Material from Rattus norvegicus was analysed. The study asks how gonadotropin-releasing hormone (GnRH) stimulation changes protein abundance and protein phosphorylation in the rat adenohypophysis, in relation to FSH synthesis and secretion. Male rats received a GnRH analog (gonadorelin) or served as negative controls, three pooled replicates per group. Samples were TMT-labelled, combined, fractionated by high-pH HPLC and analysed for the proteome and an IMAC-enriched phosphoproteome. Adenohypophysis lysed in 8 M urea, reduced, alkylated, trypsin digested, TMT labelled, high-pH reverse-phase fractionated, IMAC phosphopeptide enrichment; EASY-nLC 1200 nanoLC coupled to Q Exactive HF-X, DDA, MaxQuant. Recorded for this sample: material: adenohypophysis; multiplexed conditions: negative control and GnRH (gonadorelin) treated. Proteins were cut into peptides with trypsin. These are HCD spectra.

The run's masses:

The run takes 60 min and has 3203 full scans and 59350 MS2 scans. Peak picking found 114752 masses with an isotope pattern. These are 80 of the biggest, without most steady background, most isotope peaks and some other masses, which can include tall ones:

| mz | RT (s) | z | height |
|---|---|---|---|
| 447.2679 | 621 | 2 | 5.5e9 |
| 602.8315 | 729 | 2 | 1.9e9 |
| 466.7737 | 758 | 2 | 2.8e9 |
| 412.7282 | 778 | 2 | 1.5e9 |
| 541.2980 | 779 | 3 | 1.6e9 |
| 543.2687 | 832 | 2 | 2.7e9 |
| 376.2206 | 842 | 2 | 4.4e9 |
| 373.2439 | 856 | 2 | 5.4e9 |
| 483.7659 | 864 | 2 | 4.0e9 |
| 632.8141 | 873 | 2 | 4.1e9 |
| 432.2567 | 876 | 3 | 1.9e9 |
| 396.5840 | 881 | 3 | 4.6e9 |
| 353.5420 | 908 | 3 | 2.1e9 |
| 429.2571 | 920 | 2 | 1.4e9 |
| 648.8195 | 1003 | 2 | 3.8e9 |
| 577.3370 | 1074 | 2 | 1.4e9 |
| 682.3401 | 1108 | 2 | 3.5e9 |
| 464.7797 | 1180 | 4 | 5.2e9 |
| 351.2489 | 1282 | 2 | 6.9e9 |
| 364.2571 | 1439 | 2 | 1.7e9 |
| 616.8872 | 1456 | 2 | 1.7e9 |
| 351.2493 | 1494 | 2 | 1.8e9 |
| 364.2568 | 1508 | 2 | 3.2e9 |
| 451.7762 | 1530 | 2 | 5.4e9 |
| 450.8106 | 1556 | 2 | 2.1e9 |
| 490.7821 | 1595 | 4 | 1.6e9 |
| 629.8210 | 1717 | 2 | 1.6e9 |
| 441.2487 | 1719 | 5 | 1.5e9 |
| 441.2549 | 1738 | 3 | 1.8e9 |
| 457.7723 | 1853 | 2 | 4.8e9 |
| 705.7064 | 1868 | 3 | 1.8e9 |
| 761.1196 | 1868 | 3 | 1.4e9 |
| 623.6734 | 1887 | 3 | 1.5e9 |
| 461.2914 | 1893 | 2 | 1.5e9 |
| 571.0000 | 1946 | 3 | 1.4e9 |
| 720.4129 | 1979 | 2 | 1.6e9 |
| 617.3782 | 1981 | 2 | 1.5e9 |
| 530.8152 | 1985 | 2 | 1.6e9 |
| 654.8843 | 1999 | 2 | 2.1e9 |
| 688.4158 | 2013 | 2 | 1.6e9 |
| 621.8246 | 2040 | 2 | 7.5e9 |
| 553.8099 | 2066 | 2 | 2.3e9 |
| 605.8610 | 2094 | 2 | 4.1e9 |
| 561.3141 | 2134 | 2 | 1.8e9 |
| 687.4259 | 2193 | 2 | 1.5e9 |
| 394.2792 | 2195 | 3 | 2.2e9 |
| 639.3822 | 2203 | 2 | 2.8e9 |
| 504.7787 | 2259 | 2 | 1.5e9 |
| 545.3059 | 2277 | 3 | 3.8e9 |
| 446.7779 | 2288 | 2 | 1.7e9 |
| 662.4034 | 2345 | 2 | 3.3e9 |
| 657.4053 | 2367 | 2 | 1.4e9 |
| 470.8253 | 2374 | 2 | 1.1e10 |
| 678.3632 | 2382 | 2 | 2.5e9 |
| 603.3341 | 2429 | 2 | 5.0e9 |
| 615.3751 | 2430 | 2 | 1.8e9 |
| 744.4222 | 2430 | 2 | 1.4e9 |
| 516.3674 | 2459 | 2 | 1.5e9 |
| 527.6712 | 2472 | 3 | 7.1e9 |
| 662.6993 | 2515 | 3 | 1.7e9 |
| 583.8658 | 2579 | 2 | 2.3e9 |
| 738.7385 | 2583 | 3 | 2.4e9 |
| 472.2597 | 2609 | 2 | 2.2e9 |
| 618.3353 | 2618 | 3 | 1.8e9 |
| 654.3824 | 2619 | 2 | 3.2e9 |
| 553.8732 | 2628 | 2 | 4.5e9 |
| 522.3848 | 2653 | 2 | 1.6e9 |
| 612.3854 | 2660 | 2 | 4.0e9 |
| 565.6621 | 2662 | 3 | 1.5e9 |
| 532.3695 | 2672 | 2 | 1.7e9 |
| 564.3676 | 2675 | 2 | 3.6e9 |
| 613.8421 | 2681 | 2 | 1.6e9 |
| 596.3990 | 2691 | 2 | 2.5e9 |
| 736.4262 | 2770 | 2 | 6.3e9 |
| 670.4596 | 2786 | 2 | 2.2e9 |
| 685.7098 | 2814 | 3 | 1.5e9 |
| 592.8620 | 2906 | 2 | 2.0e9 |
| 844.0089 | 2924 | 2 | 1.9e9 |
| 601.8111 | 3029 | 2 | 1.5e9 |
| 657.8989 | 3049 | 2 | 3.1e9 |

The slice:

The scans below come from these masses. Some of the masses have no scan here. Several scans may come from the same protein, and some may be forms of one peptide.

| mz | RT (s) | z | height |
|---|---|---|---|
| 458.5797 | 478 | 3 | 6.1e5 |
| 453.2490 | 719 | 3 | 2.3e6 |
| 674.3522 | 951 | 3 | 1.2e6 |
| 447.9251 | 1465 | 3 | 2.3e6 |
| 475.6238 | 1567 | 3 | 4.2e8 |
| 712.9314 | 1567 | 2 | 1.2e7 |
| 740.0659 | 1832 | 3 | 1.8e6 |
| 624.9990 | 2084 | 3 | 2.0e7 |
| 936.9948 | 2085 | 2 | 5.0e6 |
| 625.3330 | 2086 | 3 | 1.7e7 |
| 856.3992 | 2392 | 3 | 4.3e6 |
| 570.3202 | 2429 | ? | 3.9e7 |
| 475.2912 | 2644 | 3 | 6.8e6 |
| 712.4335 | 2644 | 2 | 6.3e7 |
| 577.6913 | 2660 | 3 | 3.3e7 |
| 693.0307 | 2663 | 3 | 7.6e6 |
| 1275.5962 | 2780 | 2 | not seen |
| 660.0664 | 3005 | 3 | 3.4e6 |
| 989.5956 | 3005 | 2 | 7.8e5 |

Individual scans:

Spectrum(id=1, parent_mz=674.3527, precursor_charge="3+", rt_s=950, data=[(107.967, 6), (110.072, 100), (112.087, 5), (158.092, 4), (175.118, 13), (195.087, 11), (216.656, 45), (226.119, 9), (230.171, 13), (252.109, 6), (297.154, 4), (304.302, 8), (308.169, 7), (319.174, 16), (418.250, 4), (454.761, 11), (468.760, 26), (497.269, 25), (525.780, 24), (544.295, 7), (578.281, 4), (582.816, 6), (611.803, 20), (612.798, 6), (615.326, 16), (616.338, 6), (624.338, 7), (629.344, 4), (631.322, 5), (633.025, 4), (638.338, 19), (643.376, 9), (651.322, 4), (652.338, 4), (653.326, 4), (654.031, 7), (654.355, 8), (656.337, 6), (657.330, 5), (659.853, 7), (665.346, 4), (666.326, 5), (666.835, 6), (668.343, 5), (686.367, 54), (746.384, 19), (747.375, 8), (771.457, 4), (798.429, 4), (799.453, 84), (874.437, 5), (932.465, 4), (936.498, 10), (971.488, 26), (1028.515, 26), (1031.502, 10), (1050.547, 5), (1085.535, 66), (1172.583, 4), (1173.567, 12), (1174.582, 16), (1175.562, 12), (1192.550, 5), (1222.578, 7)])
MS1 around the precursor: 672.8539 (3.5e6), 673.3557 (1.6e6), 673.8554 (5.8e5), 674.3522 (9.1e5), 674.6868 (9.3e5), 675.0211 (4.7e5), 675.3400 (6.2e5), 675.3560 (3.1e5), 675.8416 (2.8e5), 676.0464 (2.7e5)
Annotated peaks: 175.118 [y1], 578.281 [y6], 746.384 [y8], 874.437 [y9], 971.488 [y10], 1028.515 [y11], 1085.535 [y12], 1222.578 [y13], 611.803 [y13²⁺], 668.343 [y14²⁺], 544.295 [b3], 615.326 [b4], 686.367 [b5], 799.453 [b6], 936.498 [b7], 468.760 [b7²⁺], 497.269 [b8²⁺], 1050.547 [b9], 525.780 [b9²⁺], 638.338 [b11²⁺], 158.092 [y1-NH3], 657.330 [y7-H2O], 665.346 [b12-NH3²⁺], 771.457 [a6], 195.087 [HG internal], 226.119 [PQ internal], 252.109 [HGG internal], 297.154 [PQA internal], 110.072 [H immonium], 112.087 [R-NH3 immonium], 230.171 [whole tag]
Proposed peptides: {"[TMT6plex]-GEQAALHGGPQAPATGSSR": "99%"}
Source protein: MLX interacting protein (Mlxip, F1M051)

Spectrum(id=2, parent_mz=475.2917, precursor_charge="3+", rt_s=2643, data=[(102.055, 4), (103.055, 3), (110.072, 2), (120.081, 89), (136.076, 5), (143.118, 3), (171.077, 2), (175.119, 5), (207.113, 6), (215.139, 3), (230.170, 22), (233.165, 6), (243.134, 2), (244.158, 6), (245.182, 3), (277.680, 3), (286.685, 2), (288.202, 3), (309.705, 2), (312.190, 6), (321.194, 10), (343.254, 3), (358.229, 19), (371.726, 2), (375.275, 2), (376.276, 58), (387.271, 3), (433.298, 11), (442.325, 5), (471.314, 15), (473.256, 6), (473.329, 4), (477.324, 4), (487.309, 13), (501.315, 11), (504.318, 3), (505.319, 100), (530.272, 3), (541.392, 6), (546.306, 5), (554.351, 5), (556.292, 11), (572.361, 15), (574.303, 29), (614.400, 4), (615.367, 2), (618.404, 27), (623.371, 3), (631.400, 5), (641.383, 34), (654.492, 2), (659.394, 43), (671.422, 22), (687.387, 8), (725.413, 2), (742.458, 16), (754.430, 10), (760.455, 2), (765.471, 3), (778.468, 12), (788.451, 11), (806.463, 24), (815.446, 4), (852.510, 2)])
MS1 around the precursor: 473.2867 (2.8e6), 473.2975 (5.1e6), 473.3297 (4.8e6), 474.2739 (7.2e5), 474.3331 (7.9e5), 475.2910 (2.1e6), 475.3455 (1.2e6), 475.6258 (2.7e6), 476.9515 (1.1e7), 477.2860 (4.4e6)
Annotated peaks: 376.276 [y1], 505.319 [y2], 618.404 [y3], 309.705 [y3²⁺], 765.471 [y4], 852.510 [y5], 358.229 [b1], 471.314 [b2], 572.361 [b3], 659.394 [b4], 806.463 [b5], 487.309 [y2-H2O], 244.158 [y2-H2O²⁺], 554.351 [b3-H2O], 641.383 [b4-H2O], 788.451 [b5-H2O], 631.400 [a4], 778.468 [a5], 215.139 [LT internal], 243.134 [IE internal], 102.055 [E immonium], 120.081 [F immonium], 230.170 [whole tag]
Proposed peptides: {"[TMT6plex]-QLTSFIEK[TMT6plex]": "99%"}
Source protein: Vitamin D-binding protein (Gc, P04276)

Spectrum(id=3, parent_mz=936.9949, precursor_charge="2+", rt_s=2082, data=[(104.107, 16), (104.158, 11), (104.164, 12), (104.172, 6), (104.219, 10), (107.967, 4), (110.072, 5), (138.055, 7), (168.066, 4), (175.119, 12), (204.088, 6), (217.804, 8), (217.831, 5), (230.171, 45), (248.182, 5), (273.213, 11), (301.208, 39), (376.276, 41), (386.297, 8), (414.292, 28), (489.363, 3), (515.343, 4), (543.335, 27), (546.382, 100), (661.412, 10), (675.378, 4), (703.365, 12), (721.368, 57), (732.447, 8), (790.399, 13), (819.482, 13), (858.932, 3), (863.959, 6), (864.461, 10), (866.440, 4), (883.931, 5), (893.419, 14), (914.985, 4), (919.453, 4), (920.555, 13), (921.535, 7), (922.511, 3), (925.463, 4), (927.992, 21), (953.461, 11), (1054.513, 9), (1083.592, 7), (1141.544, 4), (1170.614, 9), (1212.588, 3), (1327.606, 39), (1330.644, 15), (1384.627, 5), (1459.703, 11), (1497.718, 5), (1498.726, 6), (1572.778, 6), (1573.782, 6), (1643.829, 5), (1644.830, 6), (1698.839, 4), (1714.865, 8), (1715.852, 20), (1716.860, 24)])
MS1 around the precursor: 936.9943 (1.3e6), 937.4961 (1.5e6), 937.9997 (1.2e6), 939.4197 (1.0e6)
Annotated peaks: 376.276 [y1], 489.363 [y2], 546.382 [y3], 661.412 [y4], 732.447 [y5], 819.482 [y6], 1083.592 [y8], 1170.614 [y9], 1330.644 [y10], 1459.703 [y11], 1572.778 [y12], 301.208 [b1], 414.292 [b2], 543.335 [b3], 703.365 [b4], 790.399 [b5], 953.461 [b6], 1054.513 [b7], 1141.544 [b8], 1212.588 [b9], 1327.606 [b10], 1384.627 [b11], 1497.718 [b12], 273.213 [a1], 386.297 [a2], 515.343 [a3], 925.463 [a6], 927.992 [precursor-H2O²⁺], 230.171 [whole tag], 1498.726 [b12+i], 1573.782 [y12+i]
Proposed peptides: {"[TMT6plex]-AIEC[Carbamidomethyl]SYTSADGLK[TMT6plex]": "99%"}
Source protein: 7-dehydrocholesterol reductase (Dhcr7, Q9Z2Z8)

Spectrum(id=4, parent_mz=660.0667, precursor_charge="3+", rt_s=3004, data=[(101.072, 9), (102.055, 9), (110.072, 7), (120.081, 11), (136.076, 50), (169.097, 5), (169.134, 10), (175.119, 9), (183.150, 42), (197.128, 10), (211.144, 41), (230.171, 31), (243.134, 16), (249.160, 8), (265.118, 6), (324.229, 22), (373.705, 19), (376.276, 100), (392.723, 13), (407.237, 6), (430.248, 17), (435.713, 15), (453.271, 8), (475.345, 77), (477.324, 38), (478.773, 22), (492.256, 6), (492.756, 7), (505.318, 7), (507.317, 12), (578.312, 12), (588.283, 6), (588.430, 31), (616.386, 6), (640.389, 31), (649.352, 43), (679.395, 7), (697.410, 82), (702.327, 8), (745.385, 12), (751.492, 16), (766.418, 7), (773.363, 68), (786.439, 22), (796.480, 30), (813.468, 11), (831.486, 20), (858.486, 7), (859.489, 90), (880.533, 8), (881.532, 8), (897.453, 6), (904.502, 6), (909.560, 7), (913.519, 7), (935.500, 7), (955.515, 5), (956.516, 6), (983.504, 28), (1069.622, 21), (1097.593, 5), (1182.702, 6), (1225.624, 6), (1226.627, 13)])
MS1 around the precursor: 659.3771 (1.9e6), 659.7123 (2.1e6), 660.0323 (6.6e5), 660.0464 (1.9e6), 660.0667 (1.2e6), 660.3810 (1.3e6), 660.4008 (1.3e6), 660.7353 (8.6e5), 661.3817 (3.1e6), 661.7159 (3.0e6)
Annotated peaks: 376.276 [y1], 477.324 [y2], 640.389 [y3], 697.410 [y4], 796.480 [y5], 909.560 [y6], 578.312 [b3], 649.352 [b4], 859.489 [b6], 1069.622 [b8], 1182.702 [b9], 679.395 [y4-H2O], 169.097 [AP internal], 183.150 [PL-CO internal], 211.144 [PL internal], 265.118 [YT internal], 324.229 [LPL internal], 101.072 [Q immonium], 136.076 [Y immonium], 230.171 [whole tag]
Proposed peptides: {"[TMT6plex]-YGQAPLPLLVGYTK[TMT6plex]": "99%"}
Source protein: Vitamin D-binding protein (Gc, P04276)

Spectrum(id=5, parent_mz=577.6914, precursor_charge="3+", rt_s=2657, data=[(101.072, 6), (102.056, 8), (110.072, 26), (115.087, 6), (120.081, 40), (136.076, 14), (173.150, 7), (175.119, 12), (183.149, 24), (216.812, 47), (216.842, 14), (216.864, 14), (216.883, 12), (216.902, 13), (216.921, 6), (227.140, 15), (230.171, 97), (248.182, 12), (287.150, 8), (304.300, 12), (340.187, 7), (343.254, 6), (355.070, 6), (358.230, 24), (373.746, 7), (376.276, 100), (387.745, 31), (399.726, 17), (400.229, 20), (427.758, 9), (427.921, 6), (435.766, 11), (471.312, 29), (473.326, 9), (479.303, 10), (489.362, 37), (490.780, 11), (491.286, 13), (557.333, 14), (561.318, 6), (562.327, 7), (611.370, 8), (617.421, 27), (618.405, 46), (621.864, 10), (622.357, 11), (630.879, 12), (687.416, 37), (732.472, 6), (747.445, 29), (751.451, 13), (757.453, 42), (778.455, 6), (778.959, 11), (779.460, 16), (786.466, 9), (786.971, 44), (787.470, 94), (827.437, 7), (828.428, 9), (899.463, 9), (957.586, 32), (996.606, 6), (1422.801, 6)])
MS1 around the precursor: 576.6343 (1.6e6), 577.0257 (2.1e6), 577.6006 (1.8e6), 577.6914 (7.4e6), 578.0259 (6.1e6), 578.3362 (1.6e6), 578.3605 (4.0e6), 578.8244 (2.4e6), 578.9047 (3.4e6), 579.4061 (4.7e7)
Annotated peaks: 376.276 [y1], 489.362 [y2], 618.405 [y3], 747.445 [y4], 957.586 [y6], 479.303 [y6²⁺], 630.879 [y8²⁺], 687.416 [y9²⁺], 358.230 [b1], 471.312 [b2], 387.745 [b4²⁺], 557.333 [b7²⁺], 621.864 [b8²⁺], 622.357 [y8-NH3²⁺], 757.453 [b4-NH3], 427.758 [b5-NH3²⁺], 340.187 [PIE internal], 101.072 [Q immonium], 102.056 [E immonium], 120.081 [F immonium], 230.171 [whole tag]
Proposed peptides: {"[TMT6plex]-QLFRPIEELK[TMT6plex]": "99%"}
Source protein: Nucleotide exchange factor SIL1 (Sil1, Q6P6S4)

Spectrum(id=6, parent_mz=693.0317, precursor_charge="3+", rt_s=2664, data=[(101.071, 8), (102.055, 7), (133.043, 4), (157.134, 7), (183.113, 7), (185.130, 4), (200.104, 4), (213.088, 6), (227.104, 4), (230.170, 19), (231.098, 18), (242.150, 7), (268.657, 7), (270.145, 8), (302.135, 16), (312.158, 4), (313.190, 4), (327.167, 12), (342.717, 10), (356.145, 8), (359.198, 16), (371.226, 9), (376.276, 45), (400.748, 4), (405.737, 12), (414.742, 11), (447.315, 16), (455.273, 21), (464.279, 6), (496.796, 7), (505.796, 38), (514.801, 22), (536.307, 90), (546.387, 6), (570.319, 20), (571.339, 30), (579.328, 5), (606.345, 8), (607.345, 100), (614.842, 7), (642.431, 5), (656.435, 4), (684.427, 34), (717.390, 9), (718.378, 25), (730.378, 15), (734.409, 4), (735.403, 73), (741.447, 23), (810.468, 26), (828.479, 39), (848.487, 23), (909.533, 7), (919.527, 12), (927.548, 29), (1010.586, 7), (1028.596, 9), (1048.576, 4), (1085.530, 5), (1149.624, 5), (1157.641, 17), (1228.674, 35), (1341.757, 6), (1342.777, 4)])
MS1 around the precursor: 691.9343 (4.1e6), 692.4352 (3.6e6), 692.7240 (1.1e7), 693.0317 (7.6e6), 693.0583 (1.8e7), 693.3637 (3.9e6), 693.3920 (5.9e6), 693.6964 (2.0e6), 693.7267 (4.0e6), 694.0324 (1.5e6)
Annotated peaks: 376.276 [y1], 447.315 [y2], 546.387 [y3], 496.796 [y7²⁺], 730.378 [b5], 1085.530 [b8], 102.055 [E immonium], 230.170 [whole tag]
Proposed peptides: {"[TMT6plex]-MPNASPEELADM[Oxidation]VAK[TMT6plex]": "90%"}
Source protein: Vitamin D-binding protein (Gc, P04276)

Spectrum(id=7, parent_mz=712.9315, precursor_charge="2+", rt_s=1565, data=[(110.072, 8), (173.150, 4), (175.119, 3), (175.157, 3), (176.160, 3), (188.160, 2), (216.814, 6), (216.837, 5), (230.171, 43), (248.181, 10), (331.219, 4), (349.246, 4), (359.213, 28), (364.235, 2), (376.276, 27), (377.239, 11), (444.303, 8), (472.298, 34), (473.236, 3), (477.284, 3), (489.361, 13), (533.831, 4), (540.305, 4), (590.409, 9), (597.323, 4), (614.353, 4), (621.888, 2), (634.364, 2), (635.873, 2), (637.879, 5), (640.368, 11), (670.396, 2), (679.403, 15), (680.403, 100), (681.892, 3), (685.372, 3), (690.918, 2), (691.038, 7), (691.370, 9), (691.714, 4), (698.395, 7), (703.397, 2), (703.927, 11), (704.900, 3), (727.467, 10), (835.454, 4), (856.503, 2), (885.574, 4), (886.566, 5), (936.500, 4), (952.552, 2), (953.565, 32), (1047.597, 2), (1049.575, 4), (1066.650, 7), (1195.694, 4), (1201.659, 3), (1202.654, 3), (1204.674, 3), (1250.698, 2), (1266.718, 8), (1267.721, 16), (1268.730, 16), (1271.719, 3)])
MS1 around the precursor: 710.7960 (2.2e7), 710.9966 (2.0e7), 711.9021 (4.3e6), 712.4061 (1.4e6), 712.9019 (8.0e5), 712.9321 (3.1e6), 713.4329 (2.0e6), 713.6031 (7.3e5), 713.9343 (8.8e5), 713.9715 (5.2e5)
Annotated peaks: 376.276 [y1], 489.361 [y2], 590.409 [y3], 727.467 [y4], 364.235 [y4²⁺], 856.503 [y5], 953.565 [y6], 477.284 [y6²⁺], 1066.650 [y7], 533.831 [y7²⁺], 359.213 [b1], 472.298 [b2], 698.395 [b4], 835.454 [b5], 936.500 [b6], 1049.575 [b7], 331.219 [a1], 444.303 [a2], 670.396 [a4], 703.927 [precursor-H2O²⁺], 110.072 [H immonium], 230.171 [whole tag]
Proposed peptides: {"[TMT6plex]-ELPEHTLK[TMT6plex]": "99%"}
Source protein: Vitamin D-binding protein (Gc, P04276)

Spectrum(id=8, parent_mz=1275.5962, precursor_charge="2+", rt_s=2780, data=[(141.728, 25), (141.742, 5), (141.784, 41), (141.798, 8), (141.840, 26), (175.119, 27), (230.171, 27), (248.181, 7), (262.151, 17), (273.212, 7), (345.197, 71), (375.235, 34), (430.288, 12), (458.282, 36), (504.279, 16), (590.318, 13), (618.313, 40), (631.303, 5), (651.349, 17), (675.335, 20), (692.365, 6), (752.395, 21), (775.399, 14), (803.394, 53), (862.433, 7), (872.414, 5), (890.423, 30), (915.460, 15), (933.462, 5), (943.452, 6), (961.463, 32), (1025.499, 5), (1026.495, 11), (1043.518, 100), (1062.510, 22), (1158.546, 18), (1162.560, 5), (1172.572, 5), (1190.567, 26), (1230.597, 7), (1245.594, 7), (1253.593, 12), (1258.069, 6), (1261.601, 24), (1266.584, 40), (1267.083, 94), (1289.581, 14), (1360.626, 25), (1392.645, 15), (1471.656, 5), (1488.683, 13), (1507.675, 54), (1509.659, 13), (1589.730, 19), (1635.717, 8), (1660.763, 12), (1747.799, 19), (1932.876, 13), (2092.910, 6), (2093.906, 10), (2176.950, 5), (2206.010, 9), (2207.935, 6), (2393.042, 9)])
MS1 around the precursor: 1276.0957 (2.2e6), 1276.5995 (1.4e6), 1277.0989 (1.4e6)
Annotated peaks: 175.119 [y1], 262.151 [y2], 375.235 [y3], 504.279 [y4], 651.349 [y5], 752.395 [y6], 915.460 [y7], 1043.518 [y8], 1158.546 [y9], 1289.581 [y10], 1360.626 [y11], 1488.683 [y12], 1589.730 [y13], 1660.763 [y14], 1747.799 [y15], 1932.876 [y17], 2092.910 [y18], 2206.010 [y19], 345.197 [b1], 458.282 [b2], 618.313 [b3], 675.335 [b4], 803.394 [b5], 890.423 [b6], 961.463 [b7], 1062.510 [b8], 1190.567 [b9], 1261.601 [b10], 1392.645 [b11], 1507.675 [b12], 1025.499 [y8-H2O], 1026.495 [y8-NH3], 1471.656 [y12-NH3], 872.414 [b6-H2O], 943.452 [b7-H2O], 430.288 [a2], 590.318 [a3], 775.399 [a5], 862.433 [a6], 933.462 [a7], 1266.584 [precursor-H2O²⁺], 1267.083 [precursor-NH3²⁺], 230.171 [whole tag], 2093.906 [y18+i]
Proposed peptides: {"[TMT6plex]-DLC[Carbamidomethyl]GQSATQAMDQYTFELSR": "99%"}
Source protein: Vitamin D-binding protein (Gc, P04276)

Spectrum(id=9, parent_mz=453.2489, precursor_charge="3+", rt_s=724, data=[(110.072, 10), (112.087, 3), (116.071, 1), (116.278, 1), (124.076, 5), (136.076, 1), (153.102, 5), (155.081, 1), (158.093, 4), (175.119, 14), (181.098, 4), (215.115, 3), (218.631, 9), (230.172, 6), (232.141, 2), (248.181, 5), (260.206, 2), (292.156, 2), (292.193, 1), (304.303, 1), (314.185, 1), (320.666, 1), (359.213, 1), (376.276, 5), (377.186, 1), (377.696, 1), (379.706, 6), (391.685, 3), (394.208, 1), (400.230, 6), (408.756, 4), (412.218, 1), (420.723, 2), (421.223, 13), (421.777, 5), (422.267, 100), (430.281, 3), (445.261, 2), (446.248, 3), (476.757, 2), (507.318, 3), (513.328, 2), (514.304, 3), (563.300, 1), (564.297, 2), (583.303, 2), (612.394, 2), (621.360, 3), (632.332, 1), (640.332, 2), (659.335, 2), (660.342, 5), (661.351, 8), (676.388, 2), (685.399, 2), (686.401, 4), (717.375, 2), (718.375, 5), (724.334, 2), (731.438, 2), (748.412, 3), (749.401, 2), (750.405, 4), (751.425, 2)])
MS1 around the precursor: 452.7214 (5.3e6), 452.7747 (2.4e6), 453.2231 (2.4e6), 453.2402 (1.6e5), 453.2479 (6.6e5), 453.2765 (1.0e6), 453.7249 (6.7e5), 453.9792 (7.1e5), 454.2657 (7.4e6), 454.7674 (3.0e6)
Annotated peaks: 376.276 [y1], 507.318 [y2], 621.360 [y3], 359.213 [b1], 446.248 [b2], 583.303 [b3], 292.156 [b3²⁺], 320.666 [b4²⁺], 379.706 [y5-NH3²⁺], 110.072 [H immonium], 230.172 [whole tag]
Proposed peptides: {"[TMT6plex]-ESHGPNMK[TMT6plex]": "90%"}
Source protein: Intraflagellar transport protein 81 homolog (Ift81, P83829)

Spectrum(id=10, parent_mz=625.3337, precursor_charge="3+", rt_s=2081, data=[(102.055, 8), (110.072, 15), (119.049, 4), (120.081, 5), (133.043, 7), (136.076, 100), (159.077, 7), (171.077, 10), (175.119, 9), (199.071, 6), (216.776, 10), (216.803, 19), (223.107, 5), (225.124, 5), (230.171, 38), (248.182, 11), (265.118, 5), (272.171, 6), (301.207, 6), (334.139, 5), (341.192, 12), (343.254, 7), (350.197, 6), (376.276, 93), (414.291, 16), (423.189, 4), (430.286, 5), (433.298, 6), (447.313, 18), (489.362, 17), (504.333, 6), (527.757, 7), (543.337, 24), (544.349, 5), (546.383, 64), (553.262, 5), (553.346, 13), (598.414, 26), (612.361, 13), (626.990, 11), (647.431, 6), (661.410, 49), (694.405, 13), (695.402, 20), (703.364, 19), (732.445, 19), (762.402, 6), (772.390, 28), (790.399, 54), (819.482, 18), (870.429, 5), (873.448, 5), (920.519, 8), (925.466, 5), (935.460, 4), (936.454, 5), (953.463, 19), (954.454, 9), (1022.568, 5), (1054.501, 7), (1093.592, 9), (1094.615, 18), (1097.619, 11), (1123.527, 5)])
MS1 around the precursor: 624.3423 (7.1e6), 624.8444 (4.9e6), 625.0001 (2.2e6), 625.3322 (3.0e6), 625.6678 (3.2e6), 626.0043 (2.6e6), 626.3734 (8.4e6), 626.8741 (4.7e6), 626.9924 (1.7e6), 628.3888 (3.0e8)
Annotated peaks: 376.276 [y1], 489.362 [y2], 546.383 [y3], 661.410 [y4], 732.445 [y5], 819.482 [y6], 920.519 [y7], 301.207 [b1], 414.291 [b2], 543.337 [b3], 703.364 [b4], 790.399 [b5], 953.463 [b6], 1054.501 [b7], 772.390 [b5-H2O], 935.460 [b6-H2O], 1123.527 [b8-H2O], 762.402 [a5], 925.466 [a6], 159.077 [SA internal], 265.118 [YT internal], 423.189 [YTSA internal], 102.055 [E immonium], 133.043 [C(cam) immonium], 136.076 [Y immonium], 230.171 [whole tag]
Proposed peptides: {"[TMT6plex]-AIEC[Carbamidomethyl]SYTSADGLK[TMT6plex] via the M+1 peak": "99%"}
Source protein: 7-dehydrocholesterol reductase (Dhcr7, Q9Z2Z8)

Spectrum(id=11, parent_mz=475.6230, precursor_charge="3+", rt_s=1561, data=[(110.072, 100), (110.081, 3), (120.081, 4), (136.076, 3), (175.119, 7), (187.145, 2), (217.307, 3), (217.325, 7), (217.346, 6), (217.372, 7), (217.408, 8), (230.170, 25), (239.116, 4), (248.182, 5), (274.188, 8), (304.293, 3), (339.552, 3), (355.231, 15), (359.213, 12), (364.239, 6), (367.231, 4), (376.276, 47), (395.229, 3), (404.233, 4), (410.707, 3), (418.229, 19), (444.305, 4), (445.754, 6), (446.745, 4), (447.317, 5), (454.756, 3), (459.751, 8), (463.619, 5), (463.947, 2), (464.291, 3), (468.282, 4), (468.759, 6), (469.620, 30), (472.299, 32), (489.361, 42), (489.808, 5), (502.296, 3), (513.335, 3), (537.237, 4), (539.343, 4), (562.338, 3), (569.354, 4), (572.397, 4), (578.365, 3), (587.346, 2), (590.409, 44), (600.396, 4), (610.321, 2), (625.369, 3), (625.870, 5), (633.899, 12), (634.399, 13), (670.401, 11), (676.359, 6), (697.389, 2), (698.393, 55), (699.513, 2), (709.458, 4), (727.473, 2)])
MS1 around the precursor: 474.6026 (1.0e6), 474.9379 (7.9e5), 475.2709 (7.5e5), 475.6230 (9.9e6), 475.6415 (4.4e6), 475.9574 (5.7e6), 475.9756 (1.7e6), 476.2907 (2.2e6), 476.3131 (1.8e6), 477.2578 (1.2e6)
Same neutral mass as scan 7, in a different charge state and at about the same time. Shared peaks include scan 7's b1, b2, b4, y1, y2, y3, y4 and y4²⁺.
Annotated peaks: 376.276 [y1], 489.361 [y2], 590.409 [y3], 727.473 [y4], 364.239 [y4²⁺], 359.213 [b1], 472.299 [b2], 569.354 [b3], 698.393 [b4], 418.229 [b5²⁺], 468.759 [b6²⁺], 572.397 [y3-H2O], 709.458 [y4-H2O], 355.231 [y4-H2O²⁺], 468.282 [y6-H2O²⁺], 459.751 [b6-H2O²⁺], 444.305 [a2], 670.401 [a4], 469.620 [precursor-H2O³⁺], 239.116 [HT internal], 110.072 [H immonium], 230.170 [whole tag]
Proposed peptides: {"[TMT6plex]-ELPEHTLK[TMT6plex]": "99%"}
Source protein: Vitamin D-binding protein (Gc, P04276)

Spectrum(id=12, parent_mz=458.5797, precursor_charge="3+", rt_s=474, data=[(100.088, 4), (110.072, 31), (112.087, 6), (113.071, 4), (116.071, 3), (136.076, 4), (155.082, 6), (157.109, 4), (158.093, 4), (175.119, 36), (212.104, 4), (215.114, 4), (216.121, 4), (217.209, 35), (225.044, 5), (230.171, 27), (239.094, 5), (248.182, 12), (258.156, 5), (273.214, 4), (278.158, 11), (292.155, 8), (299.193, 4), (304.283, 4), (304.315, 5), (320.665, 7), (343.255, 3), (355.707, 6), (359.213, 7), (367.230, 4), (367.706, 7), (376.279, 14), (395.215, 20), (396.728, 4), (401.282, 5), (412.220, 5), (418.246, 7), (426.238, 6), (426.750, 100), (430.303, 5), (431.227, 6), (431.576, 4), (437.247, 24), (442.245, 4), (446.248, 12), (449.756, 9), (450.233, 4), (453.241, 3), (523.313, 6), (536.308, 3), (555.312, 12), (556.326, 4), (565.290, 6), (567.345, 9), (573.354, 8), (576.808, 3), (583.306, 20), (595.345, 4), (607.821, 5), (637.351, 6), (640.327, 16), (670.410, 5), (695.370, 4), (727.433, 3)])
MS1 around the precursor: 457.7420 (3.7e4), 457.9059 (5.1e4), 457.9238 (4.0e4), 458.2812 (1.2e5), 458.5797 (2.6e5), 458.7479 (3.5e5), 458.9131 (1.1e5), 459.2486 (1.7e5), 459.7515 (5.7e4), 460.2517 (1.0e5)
Against scan 9, the neutral mass is about 15.99 Da heavier. The peaks in common include that scan's b1, b2, b3, b3²⁺, b4²⁺ and y1. Moved by the same mass: that scan's y2 to 523.313, y3 to 637.351.
Annotated peaks: 376.279 [y1], 523.313 [y2], 637.351 [y3], 367.706 [y4²⁺], 359.213 [b1], 446.248 [b2], 583.306 [b3], 292.155 [b3²⁺], 640.327 [b4], 320.665 [b4²⁺], 573.354 [y3-CH4SO], 670.410 [y4-CH4SO], 727.433 [y5-CH4SO], 565.290 [b3-H2O], 418.246 [a2], 555.312 [a3], 437.247 [precursor-CH4SO³⁺], 110.072 [H immonium], 230.171 [whole tag]
Proposed peptides: {"[TMT6plex]-ESHGPNM[Oxidation]K[TMT6plex]": "99%"}
Source protein: Intraflagellar transport protein 81 homolog (Ift81, P83829)

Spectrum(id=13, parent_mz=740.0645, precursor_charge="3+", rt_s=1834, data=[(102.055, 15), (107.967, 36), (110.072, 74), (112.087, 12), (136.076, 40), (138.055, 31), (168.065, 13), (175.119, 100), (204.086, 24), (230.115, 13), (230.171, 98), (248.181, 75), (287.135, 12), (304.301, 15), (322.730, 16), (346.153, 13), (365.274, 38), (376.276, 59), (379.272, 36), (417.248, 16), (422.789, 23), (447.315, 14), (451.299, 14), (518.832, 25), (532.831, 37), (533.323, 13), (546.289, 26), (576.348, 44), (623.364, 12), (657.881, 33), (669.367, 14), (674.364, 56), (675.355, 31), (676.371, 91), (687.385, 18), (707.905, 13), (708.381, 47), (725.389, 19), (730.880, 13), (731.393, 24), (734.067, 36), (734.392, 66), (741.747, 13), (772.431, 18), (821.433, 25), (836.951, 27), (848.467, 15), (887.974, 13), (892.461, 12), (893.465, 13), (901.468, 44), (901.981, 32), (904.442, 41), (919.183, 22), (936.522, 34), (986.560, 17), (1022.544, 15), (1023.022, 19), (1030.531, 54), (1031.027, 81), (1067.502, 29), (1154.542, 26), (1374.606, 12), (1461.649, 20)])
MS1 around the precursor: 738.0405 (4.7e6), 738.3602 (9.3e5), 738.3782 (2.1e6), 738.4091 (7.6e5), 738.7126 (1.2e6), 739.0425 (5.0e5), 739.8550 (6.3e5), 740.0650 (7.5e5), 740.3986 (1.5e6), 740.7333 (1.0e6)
Annotated peaks: 175.119 [y1], 417.248 [y3], 546.289 [y4], 904.442 [y7], 1067.502 [y8], 1154.542 [y9], 1374.606 [y11], 1461.649 [y12], 322.730 [b2²⁺], 379.272 [b3²⁺], 422.789 [b4²⁺], 451.299 [b5²⁺], 532.831 [b6²⁺], 576.348 [b7²⁺], 657.881 [b8²⁺], 772.431 [b10²⁺], 836.951 [b11²⁺], 901.468 [b12²⁺], 1022.544 [b14²⁺], 287.135 [y2-NH3], 892.461 [b12-H2O²⁺], 734.067 [precursor-H2O³⁺], 734.392 [precursor-NH3³⁺], 102.055 [E immonium], 112.087 [R-NH3 immonium], 136.076 [Y immonium], 230.171 [whole tag]
Proposed peptides: {"[TMT6plex]-K[TMT6plex]GISGYSYTQEELER": "99%"}
Source protein: Intraflagellar transport protein 81 homolog (Ift81, P83829)

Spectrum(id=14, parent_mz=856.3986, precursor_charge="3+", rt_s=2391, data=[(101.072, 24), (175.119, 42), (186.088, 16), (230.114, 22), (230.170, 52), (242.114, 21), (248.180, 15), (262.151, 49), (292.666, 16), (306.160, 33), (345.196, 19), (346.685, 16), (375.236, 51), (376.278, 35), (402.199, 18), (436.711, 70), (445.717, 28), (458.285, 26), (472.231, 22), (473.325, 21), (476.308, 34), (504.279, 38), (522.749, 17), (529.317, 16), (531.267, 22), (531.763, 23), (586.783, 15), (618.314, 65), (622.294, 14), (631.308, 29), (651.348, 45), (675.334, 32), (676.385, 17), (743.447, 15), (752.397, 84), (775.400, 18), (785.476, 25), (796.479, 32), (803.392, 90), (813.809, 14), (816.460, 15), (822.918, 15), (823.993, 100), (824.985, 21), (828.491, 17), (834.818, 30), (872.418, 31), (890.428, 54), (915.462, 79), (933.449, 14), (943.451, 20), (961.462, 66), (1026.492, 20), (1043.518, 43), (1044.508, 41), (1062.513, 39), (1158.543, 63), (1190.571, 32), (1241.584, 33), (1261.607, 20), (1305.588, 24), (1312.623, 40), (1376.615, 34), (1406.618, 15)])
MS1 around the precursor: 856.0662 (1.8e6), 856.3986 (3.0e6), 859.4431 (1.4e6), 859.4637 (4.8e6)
Annotated peaks: 175.119 [y1], 262.151 [y2], 375.236 [y3], 504.279 [y4], 651.348 [y5], 752.397 [y6], 915.462 [y7], 1043.518 [y8], 1158.543 [y9], 1305.588 [y10], 1376.615 [y11], 345.196 [b1], 458.285 [b2], 618.314 [b3], 675.334 [b4], 803.392 [b5], 890.428 [b6], 961.462 [b7], 1062.513 [b8], 1190.571 [b9], 1261.607 [b10], 1026.492 [y8-NH3], 1241.584 [y10-CH4SO], 1312.623 [y11-CH4SO], 872.418 [b6-H2O], 943.451 [b7-H2O], 1044.508 [b8-H2O], 775.400 [a5], 186.088 [GQ internal], 230.114 [TQ internal], 101.072 [Q immonium], 230.170 [whole tag]
Proposed peptides: {"[TMT6plex]-DLC[Carbamidomethyl]GQSATQAM[Oxidation]DQYTFELSR via the M+1 peak": "99%"}
Source protein: Vitamin D-binding protein (Gc, P04276)

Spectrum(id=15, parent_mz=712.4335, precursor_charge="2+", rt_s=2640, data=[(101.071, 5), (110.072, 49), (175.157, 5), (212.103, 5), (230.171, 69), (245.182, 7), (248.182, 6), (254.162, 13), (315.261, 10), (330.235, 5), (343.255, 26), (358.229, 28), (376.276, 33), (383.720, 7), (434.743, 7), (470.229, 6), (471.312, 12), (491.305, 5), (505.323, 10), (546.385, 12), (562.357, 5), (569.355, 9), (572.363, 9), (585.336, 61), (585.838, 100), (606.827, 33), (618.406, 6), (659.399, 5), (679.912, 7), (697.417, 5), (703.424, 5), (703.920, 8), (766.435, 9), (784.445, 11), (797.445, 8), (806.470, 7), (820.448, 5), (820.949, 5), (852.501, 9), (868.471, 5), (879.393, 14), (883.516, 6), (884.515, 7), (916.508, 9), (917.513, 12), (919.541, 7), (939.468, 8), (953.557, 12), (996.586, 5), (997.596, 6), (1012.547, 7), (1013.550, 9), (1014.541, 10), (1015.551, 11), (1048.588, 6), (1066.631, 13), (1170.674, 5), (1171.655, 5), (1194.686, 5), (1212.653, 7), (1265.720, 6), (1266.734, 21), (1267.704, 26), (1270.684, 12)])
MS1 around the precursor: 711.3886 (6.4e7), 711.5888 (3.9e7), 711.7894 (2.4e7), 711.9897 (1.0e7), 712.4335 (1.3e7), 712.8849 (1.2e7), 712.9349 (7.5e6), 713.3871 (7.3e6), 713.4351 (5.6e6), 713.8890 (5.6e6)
The same neutral mass as scan 2, at another charge and at about the same time. Shared peaks include scan 2's b2, b3, b4, b5, y1, y2, y3 and y5.
Annotated peaks: 376.276 [y1], 505.323 [y2], 618.406 [y3], 852.501 [y5], 953.557 [y6], 1066.631 [y7], 358.229 [b1], 471.312 [b2], 572.363 [b3], 659.399 [b4], 806.470 [b5], 919.541 [b6], 1048.588 [b7], 330.235 [a1], 703.424 [precursor-H2O²⁺], 703.920 [precursor-NH3²⁺], 101.071 [Q immonium], 230.171 [whole tag]
Proposed peptides: {"[TMT6plex]-QLTSFIEK[TMT6plex]": "99%"}
Source protein: Vitamin D-binding protein (Gc, P04276)

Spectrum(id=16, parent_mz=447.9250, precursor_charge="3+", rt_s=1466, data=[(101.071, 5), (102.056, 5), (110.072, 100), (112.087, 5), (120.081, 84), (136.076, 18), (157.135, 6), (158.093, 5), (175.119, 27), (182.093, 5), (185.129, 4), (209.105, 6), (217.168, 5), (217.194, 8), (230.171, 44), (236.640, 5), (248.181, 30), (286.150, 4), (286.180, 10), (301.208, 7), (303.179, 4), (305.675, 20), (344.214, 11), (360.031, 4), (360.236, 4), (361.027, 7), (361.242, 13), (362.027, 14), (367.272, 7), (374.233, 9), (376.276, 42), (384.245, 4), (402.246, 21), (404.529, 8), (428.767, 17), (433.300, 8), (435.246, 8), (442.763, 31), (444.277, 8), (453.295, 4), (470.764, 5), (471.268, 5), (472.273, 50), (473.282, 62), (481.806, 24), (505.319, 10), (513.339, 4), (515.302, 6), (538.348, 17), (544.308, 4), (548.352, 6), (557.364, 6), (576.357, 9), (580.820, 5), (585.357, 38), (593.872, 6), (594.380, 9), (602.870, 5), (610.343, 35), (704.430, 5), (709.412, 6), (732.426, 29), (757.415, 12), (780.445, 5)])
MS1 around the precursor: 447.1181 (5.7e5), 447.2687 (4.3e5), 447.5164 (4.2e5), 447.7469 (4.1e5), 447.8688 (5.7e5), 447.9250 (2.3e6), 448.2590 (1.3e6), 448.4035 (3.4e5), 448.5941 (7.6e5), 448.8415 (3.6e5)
Annotated peaks: 175.119 [y1], 303.179 [y2], 402.246 [y3], 473.282 [y4], 610.343 [y5], 305.675 [y5²⁺], 757.415 [y6], 344.214 [b1], 472.273 [b2], 585.357 [b3], 732.426 [b4], 435.246 [b5²⁺], 470.764 [b6²⁺], 158.093 [y1-NH3], 286.150 [y2-NH3], 444.277 [a2], 557.364 [a3], 704.430 [a4], 209.105 [HA internal], 101.071 [Q immonium], 110.072 [H immonium], 112.087 [R-NH3 immonium], 120.081 [F immonium], 230.171 [whole tag], 471.268 [b6²⁺+i]
Proposed peptides: {"[TMT6plex]-NQLFHAVQR": "99%"}
Source protein: Intraflagellar transport protein 81 homolog (Ift81, P83829)

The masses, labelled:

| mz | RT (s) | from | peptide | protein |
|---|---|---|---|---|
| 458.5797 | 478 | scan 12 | [TMT6plex]-ESHGPNM[Oxidation]K[TMT6plex] | Ift81 |
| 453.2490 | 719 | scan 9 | [TMT6plex]-ESHGPNMK[TMT6plex] | Ift81 |
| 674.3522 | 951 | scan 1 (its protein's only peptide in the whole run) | [TMT6plex]-GEQAALHGGPQAPATGSSR | Mlxip (rests on one peptide) |
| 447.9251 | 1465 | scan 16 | [TMT6plex]-NQLFHAVQR | Ift81 |
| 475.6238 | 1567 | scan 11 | [TMT6plex]-ELPEHTLK[TMT6plex] | Gc |
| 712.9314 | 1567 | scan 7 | [TMT6plex]-ELPEHTLK[TMT6plex] | Gc |
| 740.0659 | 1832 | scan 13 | [TMT6plex]-K[TMT6plex]GISGYSYTQEELER | Ift81 |
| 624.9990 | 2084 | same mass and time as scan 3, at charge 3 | [TMT6plex]-AIEC[Carbamidomethyl]SYTSADGLK[TMT6plex] | Dhcr7 |
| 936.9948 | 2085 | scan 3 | [TMT6plex]-AIEC[Carbamidomethyl]SYTSADGLK[TMT6plex] | Dhcr7 |
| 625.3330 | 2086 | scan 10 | [TMT6plex]-AIEC[Carbamidomethyl]SYTSADGLK[TMT6plex] via the M+1 peak | Dhcr7 |
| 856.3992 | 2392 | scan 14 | [TMT6plex]-DLC[Carbamidomethyl]GQSATQAM[Oxidation]DQYTFELSR via the M+1 peak | Gc |
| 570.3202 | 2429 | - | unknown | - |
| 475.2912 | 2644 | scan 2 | [TMT6plex]-QLTSFIEK[TMT6plex] | Gc |
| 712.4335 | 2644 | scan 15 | [TMT6plex]-QLTSFIEK[TMT6plex] | Gc |
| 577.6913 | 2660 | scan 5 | [TMT6plex]-QLFRPIEELK[TMT6plex] | Sil1 |
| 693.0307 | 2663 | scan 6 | [TMT6plex]-MPNASPEELADM[Oxidation]VAK[TMT6plex] | Gc |
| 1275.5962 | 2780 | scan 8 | [TMT6plex]-DLC[Carbamidomethyl]GQSATQAMDQYTFELSR | Gc |
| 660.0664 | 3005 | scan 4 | [TMT6plex]-YGQAPLPLLVGYTK[TMT6plex] | Gc |
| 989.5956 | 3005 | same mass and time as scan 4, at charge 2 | [TMT6plex]-YGQAPLPLLVGYTK[TMT6plex] | Gc |

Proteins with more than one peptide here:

- Scans 2, 4, 6, 7, 8, 11, 14 and 15: 5 peptides of Vitamin D-binding protein (Gc, P04276). These scans cover residues 167-180, 277-284, 333-352, 395-402 and 430-444 of its 476 residues.
- Scans 9, 12, 13 and 16: 3 peptides of Intraflagellar transport protein 81 homolog (Ift81, P83829). These scans cover residues 231-239, 453-467 and 626-633 of its 675 residues.